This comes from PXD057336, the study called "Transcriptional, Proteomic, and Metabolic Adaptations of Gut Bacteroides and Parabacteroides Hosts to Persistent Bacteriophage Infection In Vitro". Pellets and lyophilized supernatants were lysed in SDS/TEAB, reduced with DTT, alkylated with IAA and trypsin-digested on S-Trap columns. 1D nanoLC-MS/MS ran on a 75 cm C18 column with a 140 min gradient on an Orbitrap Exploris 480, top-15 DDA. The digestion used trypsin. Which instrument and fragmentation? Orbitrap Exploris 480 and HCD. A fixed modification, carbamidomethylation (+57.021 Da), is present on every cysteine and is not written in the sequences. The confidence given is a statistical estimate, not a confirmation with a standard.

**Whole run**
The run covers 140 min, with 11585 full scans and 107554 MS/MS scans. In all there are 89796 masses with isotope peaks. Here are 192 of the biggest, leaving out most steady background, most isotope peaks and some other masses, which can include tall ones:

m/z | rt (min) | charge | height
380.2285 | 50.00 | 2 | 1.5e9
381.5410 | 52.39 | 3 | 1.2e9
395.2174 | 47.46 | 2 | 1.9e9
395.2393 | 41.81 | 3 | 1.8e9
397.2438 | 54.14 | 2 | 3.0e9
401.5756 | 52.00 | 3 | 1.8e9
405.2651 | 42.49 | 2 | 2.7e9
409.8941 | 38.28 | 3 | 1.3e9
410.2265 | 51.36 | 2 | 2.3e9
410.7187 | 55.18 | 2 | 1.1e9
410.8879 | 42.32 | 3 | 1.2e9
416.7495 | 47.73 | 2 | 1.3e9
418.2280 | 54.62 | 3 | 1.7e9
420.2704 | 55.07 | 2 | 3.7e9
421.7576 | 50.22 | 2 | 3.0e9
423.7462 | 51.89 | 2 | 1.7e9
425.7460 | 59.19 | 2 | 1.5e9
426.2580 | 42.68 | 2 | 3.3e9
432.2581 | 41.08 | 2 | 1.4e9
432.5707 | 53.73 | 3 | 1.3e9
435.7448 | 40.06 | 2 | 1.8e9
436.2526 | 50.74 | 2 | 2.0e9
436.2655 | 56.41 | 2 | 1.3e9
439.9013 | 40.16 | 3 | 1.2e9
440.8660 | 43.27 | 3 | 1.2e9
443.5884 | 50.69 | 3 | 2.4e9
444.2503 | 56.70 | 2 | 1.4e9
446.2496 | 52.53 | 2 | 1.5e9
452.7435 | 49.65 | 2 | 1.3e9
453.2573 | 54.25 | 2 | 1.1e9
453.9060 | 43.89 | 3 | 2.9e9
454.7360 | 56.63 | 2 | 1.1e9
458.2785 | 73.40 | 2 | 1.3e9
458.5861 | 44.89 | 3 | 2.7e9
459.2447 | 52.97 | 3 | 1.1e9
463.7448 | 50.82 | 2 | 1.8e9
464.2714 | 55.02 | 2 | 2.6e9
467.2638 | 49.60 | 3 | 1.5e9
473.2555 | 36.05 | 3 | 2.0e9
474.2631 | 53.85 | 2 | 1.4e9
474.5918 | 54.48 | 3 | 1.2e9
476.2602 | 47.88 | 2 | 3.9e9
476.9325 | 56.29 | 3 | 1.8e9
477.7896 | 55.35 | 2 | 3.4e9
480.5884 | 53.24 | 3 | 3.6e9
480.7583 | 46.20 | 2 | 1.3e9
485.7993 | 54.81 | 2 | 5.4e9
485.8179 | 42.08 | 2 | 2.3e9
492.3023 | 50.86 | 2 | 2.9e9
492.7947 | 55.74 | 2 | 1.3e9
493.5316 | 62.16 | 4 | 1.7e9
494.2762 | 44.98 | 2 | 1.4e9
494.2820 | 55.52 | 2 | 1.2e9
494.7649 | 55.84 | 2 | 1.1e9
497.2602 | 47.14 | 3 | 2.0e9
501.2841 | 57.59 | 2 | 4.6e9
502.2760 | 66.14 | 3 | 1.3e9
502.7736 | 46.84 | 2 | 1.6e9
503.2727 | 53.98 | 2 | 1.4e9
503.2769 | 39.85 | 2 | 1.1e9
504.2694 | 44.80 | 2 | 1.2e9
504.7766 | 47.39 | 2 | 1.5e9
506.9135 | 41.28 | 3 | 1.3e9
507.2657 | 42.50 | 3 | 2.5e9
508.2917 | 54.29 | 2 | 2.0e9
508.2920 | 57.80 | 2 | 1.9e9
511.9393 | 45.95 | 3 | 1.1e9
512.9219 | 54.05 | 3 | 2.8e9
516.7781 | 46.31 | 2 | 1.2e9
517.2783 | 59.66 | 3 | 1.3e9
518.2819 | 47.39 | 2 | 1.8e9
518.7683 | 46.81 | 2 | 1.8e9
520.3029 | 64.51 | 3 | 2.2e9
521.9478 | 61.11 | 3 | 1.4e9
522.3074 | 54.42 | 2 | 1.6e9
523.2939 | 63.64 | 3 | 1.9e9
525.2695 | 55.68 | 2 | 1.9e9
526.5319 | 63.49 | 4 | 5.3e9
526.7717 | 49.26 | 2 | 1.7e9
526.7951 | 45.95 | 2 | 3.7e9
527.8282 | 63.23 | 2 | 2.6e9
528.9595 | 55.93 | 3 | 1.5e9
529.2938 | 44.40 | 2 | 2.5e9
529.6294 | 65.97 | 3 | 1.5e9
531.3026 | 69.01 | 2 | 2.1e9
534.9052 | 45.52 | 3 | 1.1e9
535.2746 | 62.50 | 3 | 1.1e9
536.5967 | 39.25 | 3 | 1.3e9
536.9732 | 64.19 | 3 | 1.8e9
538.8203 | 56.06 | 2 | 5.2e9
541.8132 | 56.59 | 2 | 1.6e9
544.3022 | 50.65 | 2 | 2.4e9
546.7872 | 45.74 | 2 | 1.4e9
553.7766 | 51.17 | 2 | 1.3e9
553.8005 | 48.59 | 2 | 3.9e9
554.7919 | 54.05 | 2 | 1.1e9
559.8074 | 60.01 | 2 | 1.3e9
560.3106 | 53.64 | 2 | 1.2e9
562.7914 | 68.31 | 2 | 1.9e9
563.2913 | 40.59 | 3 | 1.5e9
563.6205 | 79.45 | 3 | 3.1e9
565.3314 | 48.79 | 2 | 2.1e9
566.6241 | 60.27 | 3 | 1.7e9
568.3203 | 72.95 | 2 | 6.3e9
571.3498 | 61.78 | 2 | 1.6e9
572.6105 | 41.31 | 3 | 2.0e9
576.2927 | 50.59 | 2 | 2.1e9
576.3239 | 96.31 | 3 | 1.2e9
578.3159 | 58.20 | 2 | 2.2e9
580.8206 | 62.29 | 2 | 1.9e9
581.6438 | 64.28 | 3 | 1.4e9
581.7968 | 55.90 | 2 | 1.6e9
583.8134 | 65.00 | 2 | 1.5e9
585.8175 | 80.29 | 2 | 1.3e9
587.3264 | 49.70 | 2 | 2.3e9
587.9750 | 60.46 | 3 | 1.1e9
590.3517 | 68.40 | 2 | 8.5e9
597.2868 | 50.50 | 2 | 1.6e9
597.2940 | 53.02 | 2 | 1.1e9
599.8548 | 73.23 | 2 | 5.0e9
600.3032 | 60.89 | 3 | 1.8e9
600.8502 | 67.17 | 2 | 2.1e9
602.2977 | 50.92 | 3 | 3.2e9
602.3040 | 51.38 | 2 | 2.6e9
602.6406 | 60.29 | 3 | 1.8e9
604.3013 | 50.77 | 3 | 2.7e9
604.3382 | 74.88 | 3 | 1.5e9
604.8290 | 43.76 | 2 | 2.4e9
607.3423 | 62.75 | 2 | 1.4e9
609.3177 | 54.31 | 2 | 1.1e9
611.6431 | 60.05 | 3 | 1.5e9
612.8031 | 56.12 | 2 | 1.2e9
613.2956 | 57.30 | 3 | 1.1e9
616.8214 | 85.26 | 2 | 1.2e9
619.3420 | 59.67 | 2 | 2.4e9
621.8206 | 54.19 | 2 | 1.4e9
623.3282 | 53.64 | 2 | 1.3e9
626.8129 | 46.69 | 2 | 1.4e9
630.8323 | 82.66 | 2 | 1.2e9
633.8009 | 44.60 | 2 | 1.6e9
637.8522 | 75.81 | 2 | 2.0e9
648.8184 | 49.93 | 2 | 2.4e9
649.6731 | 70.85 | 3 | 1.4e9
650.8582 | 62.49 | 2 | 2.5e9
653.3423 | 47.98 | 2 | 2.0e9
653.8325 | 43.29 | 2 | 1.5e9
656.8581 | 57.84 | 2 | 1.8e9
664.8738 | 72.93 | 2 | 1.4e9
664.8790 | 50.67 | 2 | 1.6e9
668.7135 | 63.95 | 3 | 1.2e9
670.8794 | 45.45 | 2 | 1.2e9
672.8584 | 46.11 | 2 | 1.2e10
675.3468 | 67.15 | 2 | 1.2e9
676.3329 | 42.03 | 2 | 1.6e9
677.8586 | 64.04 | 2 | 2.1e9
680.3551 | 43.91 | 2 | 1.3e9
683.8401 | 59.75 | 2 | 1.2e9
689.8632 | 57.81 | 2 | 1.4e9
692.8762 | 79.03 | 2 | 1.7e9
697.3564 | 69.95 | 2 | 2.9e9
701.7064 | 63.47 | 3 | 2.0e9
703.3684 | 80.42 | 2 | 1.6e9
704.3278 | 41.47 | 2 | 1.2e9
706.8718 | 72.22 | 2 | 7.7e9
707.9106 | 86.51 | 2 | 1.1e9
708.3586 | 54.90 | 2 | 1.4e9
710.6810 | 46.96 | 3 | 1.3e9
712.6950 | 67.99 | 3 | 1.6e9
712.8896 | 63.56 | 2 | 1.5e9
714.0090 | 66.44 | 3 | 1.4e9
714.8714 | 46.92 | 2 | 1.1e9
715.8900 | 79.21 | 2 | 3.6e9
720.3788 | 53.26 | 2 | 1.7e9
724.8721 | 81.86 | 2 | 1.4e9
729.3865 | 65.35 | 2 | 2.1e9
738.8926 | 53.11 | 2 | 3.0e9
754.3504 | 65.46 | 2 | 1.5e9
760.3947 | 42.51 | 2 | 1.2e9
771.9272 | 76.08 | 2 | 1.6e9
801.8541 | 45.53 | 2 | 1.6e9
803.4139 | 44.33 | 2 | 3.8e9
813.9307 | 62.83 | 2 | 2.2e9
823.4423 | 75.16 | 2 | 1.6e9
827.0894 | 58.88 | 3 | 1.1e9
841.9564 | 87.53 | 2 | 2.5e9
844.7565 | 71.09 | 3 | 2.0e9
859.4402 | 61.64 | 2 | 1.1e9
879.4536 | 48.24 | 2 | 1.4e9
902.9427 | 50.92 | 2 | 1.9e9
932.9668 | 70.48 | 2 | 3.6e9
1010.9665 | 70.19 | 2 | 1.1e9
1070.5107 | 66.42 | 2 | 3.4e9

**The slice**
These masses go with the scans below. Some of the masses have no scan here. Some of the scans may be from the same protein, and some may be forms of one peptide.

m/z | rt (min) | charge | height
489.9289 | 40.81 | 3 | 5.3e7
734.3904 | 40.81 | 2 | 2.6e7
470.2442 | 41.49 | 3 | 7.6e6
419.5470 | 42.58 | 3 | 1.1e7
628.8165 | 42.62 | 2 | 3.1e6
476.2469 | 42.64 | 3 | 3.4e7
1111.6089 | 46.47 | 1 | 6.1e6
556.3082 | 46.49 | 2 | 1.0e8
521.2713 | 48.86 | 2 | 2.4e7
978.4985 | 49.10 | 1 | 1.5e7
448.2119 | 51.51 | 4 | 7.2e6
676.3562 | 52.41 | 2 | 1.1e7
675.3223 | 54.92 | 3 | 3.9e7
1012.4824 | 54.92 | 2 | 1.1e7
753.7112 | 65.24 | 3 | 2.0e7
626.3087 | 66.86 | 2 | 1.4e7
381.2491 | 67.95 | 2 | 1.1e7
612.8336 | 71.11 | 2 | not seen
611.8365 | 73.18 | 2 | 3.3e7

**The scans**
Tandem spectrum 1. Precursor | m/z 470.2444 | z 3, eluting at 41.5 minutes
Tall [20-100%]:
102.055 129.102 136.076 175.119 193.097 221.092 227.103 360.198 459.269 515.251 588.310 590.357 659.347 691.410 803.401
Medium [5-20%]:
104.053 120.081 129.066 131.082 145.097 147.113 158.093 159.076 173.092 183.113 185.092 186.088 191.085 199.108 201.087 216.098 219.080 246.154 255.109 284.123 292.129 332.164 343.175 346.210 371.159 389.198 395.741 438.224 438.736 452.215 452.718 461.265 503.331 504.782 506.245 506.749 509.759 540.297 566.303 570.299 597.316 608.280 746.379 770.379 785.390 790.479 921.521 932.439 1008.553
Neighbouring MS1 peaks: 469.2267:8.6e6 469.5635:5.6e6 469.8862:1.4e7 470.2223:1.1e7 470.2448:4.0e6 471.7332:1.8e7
Annotation:
102.055	imm E
136.076	imm Y
158.093	y1-NH3+
175.119	y1+
183.113	b2-H2O+
246.154	y2+
438.224	y8++
570.299	y5-H2O+
588.310	y5+
659.347	y6+
770.379	y7-H2O+
803.401	b8-H2O+
Candidates:
1. TVAVYSEADRAAR: 0.90
From: Acetyl-CoA carboxylase biotin carboxylase subunit (accC, A0A5C6KKJ5, Parabacteroides distasonis)

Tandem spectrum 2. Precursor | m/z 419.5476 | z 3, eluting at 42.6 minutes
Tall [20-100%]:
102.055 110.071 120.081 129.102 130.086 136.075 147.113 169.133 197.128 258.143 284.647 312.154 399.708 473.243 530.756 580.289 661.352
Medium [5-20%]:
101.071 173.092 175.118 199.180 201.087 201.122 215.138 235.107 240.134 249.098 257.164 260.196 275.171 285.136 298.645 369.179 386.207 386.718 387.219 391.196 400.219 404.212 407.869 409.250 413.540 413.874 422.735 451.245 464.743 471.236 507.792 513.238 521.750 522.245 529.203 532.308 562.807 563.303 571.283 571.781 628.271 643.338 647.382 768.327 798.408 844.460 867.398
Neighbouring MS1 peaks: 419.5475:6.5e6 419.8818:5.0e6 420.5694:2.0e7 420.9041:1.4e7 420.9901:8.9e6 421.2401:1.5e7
Annotation:
101.071	imm Q
102.055	imm E
110.071	imm H
120.081	imm F
129.102	y1-H2O+
130.086	y1-NH3+
147.113	y1+
169.133	a2+
197.128	b2+
258.143	y2-NH3+
275.171	y2+
285.136	int. FH
298.645	b5++
312.154	b3+
386.207	y3-H2O+
391.196	y6-NH3++
399.708	y6++
404.212	y3+
413.540	precursor-H2O+++
413.874	precursor-NH3+++
473.243	y7++
521.750	y8-H2O++
522.245	y8-NH3++
529.203	int. DFHE
530.756	y8++
532.308	y4+
571.283	y9-H2O++
571.781	y9-NH3++
580.289	y9++
643.338	y5-H2O+
661.352	y5+
798.408	y6+
Candidates:
1. PVDFHEKEQK: 0.99
From: DNA gyrase subunit B (gyrB, A0A3E4KPK4, Bacteroides intestinalis)

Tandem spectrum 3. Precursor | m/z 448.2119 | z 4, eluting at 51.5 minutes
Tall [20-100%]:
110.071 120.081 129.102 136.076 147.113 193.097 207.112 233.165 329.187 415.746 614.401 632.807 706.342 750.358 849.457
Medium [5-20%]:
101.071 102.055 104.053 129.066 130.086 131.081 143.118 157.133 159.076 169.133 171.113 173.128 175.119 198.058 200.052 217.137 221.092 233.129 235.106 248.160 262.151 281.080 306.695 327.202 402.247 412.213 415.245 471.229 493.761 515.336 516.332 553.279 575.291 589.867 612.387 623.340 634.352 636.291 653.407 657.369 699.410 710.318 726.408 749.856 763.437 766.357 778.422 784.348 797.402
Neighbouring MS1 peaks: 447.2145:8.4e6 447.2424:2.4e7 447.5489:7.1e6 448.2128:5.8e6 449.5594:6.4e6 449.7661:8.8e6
Annotation:
110.071	imm H
120.081	imm F
129.102	y1-H2O+
130.086	y1-NH3+
131.081	int. AS-CO
136.076	imm Y
147.113	y1+
159.076	int. AS
193.097	a2+
207.112	int. YA-CO
221.092	b2+
235.106	int. YA
471.229	y12+++
493.761	y9++
575.291	y10++
632.807	y11++
706.342	y12++
749.856	y13++
750.358	y13++ isotope
778.422	y7+
849.457	y8+
Candidates:
1. GYASFDYHASGFRPSK: 0.99
From: Elongation factor 4 (lepA, A0AAQ0LQW8, Bacteroides intestinalis)

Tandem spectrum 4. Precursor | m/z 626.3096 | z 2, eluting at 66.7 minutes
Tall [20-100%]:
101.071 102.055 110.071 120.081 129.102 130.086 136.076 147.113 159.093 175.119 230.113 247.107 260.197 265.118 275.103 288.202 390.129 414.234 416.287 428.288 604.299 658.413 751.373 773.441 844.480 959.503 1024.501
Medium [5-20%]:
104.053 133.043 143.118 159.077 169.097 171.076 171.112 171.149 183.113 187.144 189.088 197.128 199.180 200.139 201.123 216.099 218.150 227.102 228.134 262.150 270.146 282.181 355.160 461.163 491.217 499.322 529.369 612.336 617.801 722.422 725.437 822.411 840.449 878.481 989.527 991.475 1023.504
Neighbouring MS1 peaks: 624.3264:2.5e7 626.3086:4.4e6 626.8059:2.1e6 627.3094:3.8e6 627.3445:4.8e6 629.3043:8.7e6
Annotation:
102.055	a1+
129.102	y1-H2O+
130.086	y1-NH3+
136.076	imm Y
143.118	int. IG-CO
147.113	y1+
171.112	int. IG
260.197	y2+
265.118	a2+
275.103	b2-H2O+
390.129	b3-H2O+
416.287	y4+
461.163	b4-H2O+
529.369	y5+
617.801	precursor-NH3++
658.413	y6+
773.441	y7+
844.480	y8+
959.503	y9+
Candidates:
1. EYDADEIGVLK: 0.98
From: Elongation factor 4 (lepA, A0AAQ0LQW8, Bacteroides intestinalis)

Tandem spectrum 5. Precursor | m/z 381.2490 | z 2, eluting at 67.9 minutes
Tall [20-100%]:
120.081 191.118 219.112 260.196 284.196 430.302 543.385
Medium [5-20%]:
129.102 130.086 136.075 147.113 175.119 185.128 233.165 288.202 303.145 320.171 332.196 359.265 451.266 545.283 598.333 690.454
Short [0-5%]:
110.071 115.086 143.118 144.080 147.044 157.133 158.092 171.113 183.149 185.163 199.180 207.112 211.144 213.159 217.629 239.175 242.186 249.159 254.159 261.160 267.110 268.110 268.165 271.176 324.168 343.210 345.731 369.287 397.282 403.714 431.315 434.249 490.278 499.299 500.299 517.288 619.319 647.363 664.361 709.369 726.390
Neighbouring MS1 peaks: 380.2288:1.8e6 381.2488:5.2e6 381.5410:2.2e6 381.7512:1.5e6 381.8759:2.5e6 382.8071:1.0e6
Annotation:
120.081	imm F
129.102	y1-H2O+
130.086	y1-NH3+
143.118	int. AV-CO
147.113	y1+
157.133	int. LA-CO
171.113	int. AV
185.128	int. LA
185.163	int. VL-CO
191.118	a2+
213.159	int. VL
219.112	b2+
233.165	int. FL-CO
242.186	y2-H2O+
260.196	y2+
261.160	int. FL
284.196	int. LAV
332.196	b3+
345.731	y6++
359.265	y3+
397.282	int. LAVL
430.302	y4+
543.385	y5+
690.454	y6+
Candidates:
1. AFLAVLK: 0.99
From: Elongation factor 4 (lepA, A0AAQ0LQW8, Bacteroides intestinalis)
Probably co-isolated: YRPQFYLR, 3+, precursor 381.54. Ions: y1+ 175.119, y2+ 288.202, b2+ 320.171, y3+ 451.266, b4+ 545.283, y4+ 598.333, y5+ 726.390

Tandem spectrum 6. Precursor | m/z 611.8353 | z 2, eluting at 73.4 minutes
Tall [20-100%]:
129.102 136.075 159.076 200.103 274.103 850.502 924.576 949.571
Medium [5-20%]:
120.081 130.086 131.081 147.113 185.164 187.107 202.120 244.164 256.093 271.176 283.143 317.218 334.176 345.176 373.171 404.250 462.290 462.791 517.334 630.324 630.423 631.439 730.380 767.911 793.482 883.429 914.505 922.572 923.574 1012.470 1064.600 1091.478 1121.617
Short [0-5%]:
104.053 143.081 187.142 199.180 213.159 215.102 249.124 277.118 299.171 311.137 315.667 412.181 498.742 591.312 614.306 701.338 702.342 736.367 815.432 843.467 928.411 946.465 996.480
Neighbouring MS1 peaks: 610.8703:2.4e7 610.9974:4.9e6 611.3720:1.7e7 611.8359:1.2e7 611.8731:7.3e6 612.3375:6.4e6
Annotation:
129.102	y1-H2O+
130.086	y1-NH3+
131.081	a2+
136.075	imm Y
147.113	y1+
159.076	b2+
187.107	int. DV-CO
215.102	int. DV
256.093	b3-H2O+
274.103	b3+
317.218	y3+
334.176	int. GYI
345.176	a4+
373.171	b4+
404.250	y4+
412.181	b5-H2O+
517.334	y5+
630.423	y6+
793.482	y7+
850.502	y8+
949.571	y9+
1064.600	y10+
1121.617	y11+
Candidates:
1. TGDVGYIISGIK: 0.99
From: Elongation factor 4 (lepA, A0AAQ0LQW8, Bacteroides intestinalis)

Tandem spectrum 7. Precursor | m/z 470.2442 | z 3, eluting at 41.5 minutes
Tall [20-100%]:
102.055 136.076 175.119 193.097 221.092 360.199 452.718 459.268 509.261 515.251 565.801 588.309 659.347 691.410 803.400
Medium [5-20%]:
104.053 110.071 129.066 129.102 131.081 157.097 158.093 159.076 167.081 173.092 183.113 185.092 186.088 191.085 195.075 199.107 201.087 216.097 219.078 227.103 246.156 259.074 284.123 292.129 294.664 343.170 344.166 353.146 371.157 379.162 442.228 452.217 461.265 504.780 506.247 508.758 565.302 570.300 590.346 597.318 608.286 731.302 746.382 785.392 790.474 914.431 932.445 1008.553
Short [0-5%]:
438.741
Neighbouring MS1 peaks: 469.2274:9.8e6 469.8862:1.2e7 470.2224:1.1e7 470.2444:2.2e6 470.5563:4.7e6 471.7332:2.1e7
Same precursor as scan 1 and at about the same time. Shared peaks include scan 1's y1+, y2+ and y6+.
Annotation:
102.055	imm E
136.076	imm Y
158.093	y1-NH3+
175.119	y1+
183.113	b2-H2O+
246.156	y2+
294.664	y5++
570.300	y5-H2O+
659.347	y6+
803.400	b8-H2O+
Candidates:
1. TVAVYSEADRAAR: 0.70
From: Acetyl-CoA carboxylase biotin carboxylase subunit (accC, A0A5C6KKJ5, Parabacteroides distasonis), if the peptide is right
Probably co-isolated: GYASPEGSAEVNAR, 3+, precursor 469.89. Ions: b2+ 221.092, b3+ 292.129, y3+ 360.199, b4+ 379.162, y4+ 459.268, y5+ 588.309, y7+ 746.382, y9+ 932.445

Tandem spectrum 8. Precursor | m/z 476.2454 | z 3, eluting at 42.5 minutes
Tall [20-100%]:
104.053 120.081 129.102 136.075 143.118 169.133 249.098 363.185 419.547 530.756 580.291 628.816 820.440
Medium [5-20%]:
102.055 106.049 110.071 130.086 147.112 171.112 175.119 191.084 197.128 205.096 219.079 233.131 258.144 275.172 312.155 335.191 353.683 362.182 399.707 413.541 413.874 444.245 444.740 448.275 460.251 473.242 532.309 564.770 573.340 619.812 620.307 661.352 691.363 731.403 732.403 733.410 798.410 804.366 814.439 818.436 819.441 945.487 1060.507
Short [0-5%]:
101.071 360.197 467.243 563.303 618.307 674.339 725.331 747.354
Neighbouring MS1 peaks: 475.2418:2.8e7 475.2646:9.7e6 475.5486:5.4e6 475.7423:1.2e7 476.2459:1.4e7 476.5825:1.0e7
Against scan 2, this peptide measures about 170.09 Da heavier. The peaks in common include that scan's y2+, y4+, y5+, y6+, y6++, y7++, y8++ and y9++.
Annotation:
101.071	imm Q
102.055	imm E
110.071	imm H
120.081	imm F
129.102	y1-H2O+
130.086	y1-NH3+
143.118	a2+
147.112	y1+
171.112	b2+
258.144	y2-NH3+
275.172	y2+
312.155	int. PVD
399.707	y6++
419.547	y10+++
473.242	y7++
530.756	y8++
532.309	y4+
580.291	y9++
619.812	y10-H2O++
620.307	y10-NH3++
628.816	y10++
661.352	y5+
798.410	y6+
945.487	y7+
1060.507	y8+
Candidates:
1. GIPVDFHEKEQK: 0.90
From: DNA gyrase subunit B (gyrB, A0A3E4KPK4, Bacteroides intestinalis)
Probably co-isolated: MSGTIGVER, 2+, precursor 475.24. Ions: y1+ 175.119, b2+ 219.079, y4+ 460.251, y5+ 573.340, y7+ 731.403, y8+ 818.436

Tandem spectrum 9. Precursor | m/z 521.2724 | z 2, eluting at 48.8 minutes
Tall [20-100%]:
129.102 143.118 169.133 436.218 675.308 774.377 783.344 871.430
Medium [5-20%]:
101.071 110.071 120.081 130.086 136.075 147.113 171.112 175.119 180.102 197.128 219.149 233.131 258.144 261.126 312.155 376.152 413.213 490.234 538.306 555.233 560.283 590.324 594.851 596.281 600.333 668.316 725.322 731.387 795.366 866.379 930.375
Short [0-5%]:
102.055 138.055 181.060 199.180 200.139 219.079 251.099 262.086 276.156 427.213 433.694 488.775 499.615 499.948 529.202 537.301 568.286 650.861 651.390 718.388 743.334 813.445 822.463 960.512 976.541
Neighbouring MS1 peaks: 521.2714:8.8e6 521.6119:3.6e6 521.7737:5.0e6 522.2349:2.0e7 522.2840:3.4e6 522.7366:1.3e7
Against scan 8, this peptide measures about 385.18 Da lighter. The peaks in common include that scan's b2+ and y1+. Moved by the same mass, divided by the ion's charge: scan 8's y8+ to 675.308 (y5+ here), y10++ to 436.218 (y7++ here).
Annotation:
102.055	imm E
110.071	imm H
120.081	imm F
129.102	y1-H2O+
130.086	y1-NH3+
143.118	a2+
147.113	y1+
169.133	int. PV-CO
171.112	b2+
197.128	int. PV
258.144	y2-H2O+
276.156	y2+
312.155	int. PVD
413.213	y3+
427.213	y7-H2O++
436.218	y7++
529.202	int. DFHE
560.283	y4+
596.281	int. PVDFH
675.308	y5+
725.322	int. PVDFHE
774.377	y6+
871.430	y7+
Candidates:
1. GIPVDFHEK: 0.99
From: DNA gyrase subunit B (gyrB, A0A3E4KPK4, Bacteroides intestinalis)
Probably co-isolated: LM[Oxidation]DIGCYR, 2+, precursor 522.24. Ions: y1+ 175.119, b2+ 261.126, b3+ 376.152, y4+ 555.233, y5+ 668.316, y6+ 783.344, y7+ 930.375

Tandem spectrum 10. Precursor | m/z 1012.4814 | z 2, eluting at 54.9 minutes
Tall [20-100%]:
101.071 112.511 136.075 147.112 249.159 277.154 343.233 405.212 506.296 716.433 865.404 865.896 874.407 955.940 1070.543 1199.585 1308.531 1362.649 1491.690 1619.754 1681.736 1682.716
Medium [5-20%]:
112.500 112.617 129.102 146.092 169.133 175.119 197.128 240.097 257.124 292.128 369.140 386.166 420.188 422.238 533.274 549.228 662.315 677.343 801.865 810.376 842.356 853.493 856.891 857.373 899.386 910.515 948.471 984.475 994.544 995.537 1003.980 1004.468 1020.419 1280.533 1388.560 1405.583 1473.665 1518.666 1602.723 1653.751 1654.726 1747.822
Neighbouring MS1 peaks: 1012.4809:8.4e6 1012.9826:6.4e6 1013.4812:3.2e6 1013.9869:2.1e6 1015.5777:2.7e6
Annotation:
101.071	imm Q
129.102	y1-H2O+
136.075	imm Y
147.112	y1+
169.133	int. PV-CO
197.128	int. PV
249.159	a2+
257.124	int. QQ
277.154	b2+
292.128	int. YQ
343.233	y3+
386.166	int. QQE
405.212	b3+
420.188	int. YQQ
506.296	y4+
533.274	b4+
549.228	int. YQQE
662.315	b5+
716.433	y6+
801.865	y13-NH3++
810.376	y13++
853.493	y7+
865.404	y14-H2O++
865.896	y14-NH3++
874.407	y14++
910.515	y8+
955.940	y15++
1070.543	y9+
1199.585	y10+
1280.533	a10+
1308.531	b10+
1362.649	y11+
1388.560	b11-NH3+
1405.583	b11+
1491.690	y12+
1518.666	b12+
1602.723	y13-NH3+
1619.754	y13+
1681.736	b13+
1747.822	y14+
Candidates:
1. IYQQEYECGHPLYPVK: 0.99
From: DNA gyrase subunit B (gyrB, A0A3E4KPK4, Bacteroides intestinalis)

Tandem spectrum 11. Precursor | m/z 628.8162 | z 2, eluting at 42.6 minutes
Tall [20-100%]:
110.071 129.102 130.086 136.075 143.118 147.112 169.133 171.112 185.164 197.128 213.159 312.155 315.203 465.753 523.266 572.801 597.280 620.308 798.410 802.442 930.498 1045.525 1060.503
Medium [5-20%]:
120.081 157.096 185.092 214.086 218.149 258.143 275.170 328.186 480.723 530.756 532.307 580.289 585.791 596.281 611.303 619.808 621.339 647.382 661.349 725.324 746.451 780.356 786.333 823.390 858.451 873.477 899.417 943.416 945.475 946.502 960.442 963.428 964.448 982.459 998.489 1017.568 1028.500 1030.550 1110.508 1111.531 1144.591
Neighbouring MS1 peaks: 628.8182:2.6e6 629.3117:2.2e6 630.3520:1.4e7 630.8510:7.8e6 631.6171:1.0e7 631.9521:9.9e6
The same neutral mass as scan 2, in a different charge state and at about the same time. The peaks in common include scan 2's b3+, y1+, y2+, y4+, y5+, y6+, y8++ and y9++.
Annotation:
110.071	imm H
120.081	imm F
129.102	y1-H2O+
130.086	y1-NH3+
147.112	y1+
169.133	a2+
197.128	b2+
258.143	y2-NH3+
275.170	y2+
312.155	b3+
530.756	y8++
532.307	y4+
580.289	y9++
596.281	b5+
619.808	precursor-H2O++
620.308	precursor-NH3++
661.349	y5+
725.324	b6+
798.410	y6+
945.475	y7+
964.448	b8-H2O+
982.459	b8+
1060.503	y8+
1110.508	b9+
Candidates:
1. PVDFHEKEQK: 0.99
From: DNA gyrase subunit B (gyrB, A0A3E4KPK4, Bacteroides intestinalis)

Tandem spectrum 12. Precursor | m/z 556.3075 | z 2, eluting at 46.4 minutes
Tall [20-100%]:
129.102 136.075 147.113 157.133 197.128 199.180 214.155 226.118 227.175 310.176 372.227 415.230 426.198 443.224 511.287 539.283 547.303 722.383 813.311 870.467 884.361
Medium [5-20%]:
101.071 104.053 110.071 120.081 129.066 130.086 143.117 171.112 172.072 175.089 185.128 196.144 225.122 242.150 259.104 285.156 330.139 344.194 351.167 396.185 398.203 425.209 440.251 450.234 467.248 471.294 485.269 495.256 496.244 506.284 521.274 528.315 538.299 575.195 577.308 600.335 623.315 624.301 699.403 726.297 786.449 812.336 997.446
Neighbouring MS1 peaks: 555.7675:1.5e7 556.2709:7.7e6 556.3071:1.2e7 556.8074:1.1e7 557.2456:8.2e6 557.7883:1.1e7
Annotation:
101.071	a1+
129.102	y1-H2O+
130.086	y1-NH3+
147.113	y1+
214.155	a2+
225.122	b2-NH3+
242.150	b2+
285.156	int. IGN
372.227	y3+
396.185	b4-NH3+
471.294	y4+
495.256	b5-NH3+
547.303	precursor-H2O++
600.335	y5+
623.315	b6-H2O+
624.301	b6-NH3+
699.403	y6+
722.383	b7-H2O+
870.467	y8+
Candidates:
1. QIGNVEVPQK: 0.99
From: Elongation factor 4 (lepA, A0AAQ0LQW8, Bacteroides intestinalis)
Probably co-isolated: LLASDDADYK, 2+, precursor 555.77. Ions: b2+ 227.175, y2+ 310.176, y4+ 496.244, y6+ 726.297, y8+ 884.361, y9+ 997.446

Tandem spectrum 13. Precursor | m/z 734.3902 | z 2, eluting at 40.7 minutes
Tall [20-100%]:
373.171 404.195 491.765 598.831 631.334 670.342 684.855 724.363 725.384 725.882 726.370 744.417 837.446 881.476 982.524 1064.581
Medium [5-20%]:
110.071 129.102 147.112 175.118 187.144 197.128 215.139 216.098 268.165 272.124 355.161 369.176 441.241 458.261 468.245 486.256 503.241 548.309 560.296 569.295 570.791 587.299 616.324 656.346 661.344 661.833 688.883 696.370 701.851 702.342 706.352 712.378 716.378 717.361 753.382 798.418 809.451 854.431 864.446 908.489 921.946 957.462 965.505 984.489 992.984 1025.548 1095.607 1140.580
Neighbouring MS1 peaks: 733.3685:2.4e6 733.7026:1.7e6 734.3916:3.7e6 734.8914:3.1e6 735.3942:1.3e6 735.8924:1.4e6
Annotation:
110.071	imm H
129.102	a2+
147.112	y1+
187.144	int. TI-CO
197.128	int. TI-H2O
215.139	int. TI
272.124	b3+
355.161	b4-H2O+
373.171	b4+
404.195	y3+
441.241	y7++
458.261	a5+
468.245	b5-H2O+
486.256	b5+
491.765	y8++
548.309	y9++
560.296	y4+
569.295	b6-H2O+
587.299	b6+
598.831	y10++
631.334	y5+
656.346	y11++
684.855	y12++
696.370	a7+
706.352	b7-H2O+
724.363	b7+
725.384	precursor-H2O++
725.882	precursor-NH3++
744.417	y6+
809.451	a8+
837.446	b8+
864.446	y7-NH3+
881.476	y7+
908.489	b9+
965.505	y8-NH3+
982.524	y8+
1064.581	b10+
1095.607	y9+
Candidates:
1. VGDTITHIARPCK: 0.99
From: Elongation factor 4 (lepA, A0AAQ0LQW8, Bacteroides intestinalis)

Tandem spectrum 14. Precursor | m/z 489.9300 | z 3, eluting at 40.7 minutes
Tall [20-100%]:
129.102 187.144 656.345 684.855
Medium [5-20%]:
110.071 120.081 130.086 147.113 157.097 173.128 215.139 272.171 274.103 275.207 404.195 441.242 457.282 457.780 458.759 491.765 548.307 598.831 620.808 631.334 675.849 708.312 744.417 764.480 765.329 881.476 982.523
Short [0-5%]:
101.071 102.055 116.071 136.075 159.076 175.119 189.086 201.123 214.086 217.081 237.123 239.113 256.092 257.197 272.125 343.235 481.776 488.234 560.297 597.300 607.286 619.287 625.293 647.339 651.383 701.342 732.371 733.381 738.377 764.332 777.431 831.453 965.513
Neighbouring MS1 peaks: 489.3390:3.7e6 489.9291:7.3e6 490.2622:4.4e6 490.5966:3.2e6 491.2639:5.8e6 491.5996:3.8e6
Same neutral mass as scan 13, in a different charge state and at about the same time. Recurring here: that scan's y7+, y7++, y8+, y8++, y9++, y10++, y11++ and y12++.
Annotation:
110.071	imm H
129.102	a2+
130.086	y1-NH3+
147.113	y1+
157.097	b2+
187.144	int. TI-CO
189.086	int. DT-CO
215.139	int. TI
217.081	int. DT
239.113	int. TH
256.092	int. GDT-H2O
272.125	b3+
274.103	int. GDT
404.195	y3+
441.242	y7++
491.765	y8++
548.307	y9++
560.297	y4+
598.831	y10++
631.334	y5+
647.339	y11-H2O++
656.345	y11++
675.849	y12-H2O++
684.855	y12++
744.417	y6+
881.476	y7+
982.523	y8+
Candidates:
1. VGDTITHIARPCK: 0.99
From: Elongation factor 4 (lepA, A0AAQ0LQW8, Bacteroides intestinalis)

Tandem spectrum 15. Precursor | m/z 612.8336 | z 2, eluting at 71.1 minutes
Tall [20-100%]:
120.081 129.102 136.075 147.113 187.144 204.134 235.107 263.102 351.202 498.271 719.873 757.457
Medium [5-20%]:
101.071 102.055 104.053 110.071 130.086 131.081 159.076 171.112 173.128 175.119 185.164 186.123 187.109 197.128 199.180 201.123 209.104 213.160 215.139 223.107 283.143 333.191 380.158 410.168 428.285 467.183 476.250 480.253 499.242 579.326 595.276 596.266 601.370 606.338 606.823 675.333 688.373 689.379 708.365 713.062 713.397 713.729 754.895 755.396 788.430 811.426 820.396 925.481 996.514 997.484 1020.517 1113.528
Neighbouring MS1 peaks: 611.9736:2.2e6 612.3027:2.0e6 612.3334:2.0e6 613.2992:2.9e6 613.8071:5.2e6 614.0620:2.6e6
Annotation: no assignments
Candidates: no confident match

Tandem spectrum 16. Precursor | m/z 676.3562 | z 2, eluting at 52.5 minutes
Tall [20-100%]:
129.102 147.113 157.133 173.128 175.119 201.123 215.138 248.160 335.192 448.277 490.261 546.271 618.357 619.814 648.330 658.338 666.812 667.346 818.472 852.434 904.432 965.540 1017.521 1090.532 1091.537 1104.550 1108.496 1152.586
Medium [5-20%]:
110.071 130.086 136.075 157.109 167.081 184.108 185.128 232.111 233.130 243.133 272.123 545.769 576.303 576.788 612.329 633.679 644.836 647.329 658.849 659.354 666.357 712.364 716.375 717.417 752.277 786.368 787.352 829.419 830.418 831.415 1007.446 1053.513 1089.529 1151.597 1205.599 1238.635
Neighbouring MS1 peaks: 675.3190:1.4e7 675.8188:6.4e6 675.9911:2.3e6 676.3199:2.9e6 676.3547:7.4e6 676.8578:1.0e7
Annotation:
129.102	y1-H2O+
130.086	y1-NH3+
136.075	imm Y
147.113	y1+
248.160	y2+
335.192	y3+
448.277	y4+
546.271	y5-NH3+
667.346	precursor-H2O++
716.375	y7-NH3+
904.432	b8+
1017.521	b9+
1104.550	b10+
1205.599	b11+
Candidates:
1. RPAMYIGDISTK: 0.90
From: DNA gyrase subunit B (gyrB, A0A3E4KPK4, Bacteroides intestinalis)

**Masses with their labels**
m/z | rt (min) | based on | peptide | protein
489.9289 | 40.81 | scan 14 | VGDTITHIARPCK | lepA
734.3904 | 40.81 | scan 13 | VGDTITHIARPCK | lepA
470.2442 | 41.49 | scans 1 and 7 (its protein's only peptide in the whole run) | TVAVYSEADRAAR | accC (rests on one peptide)
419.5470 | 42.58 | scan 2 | PVDFHEKEQK | gyrB
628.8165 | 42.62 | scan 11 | PVDFHEKEQK | gyrB
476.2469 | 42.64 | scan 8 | GIPVDFHEKEQK | gyrB
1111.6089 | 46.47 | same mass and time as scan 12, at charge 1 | QIGNVEVPQK | lepA
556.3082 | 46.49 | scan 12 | QIGNVEVPQK | lepA
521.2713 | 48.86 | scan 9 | GIPVDFHEK | gyrB
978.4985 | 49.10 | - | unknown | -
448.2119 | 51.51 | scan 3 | GYASFDYHASGFRPSK | lepA
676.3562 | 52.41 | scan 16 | RPAMYIGDISTK | gyrB
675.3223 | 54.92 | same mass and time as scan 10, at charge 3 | IYQQEYECGHPLYPVK | gyrB
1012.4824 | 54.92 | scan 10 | IYQQEYECGHPLYPVK | gyrB
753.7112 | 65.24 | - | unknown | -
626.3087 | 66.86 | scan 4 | EYDADEIGVLK | lepA
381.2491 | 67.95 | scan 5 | AFLAVLK | lepA
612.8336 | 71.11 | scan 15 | unknown | -
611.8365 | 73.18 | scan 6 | TGDVGYIISGIK | lepA

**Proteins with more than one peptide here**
- Scans 2, 8, 9, 10, 11 and 16: 5 peptides of DNA gyrase subunit B (gyrB, A0A3E4KPK4, Bacteroides intestinalis). These scans cover residues 30-41, 84-95 and 147-162 of its 653 residues.
- Scans 3, 4, 5, 6, 12, 13 and 14: 6 peptides of Elongation factor 4 (lepA, A0AAQ0LQW8, Bacteroides intestinalis). These scans cover residues 229-239, 250-261, 268-280, 463-478 and 576-592 of its 594 residues.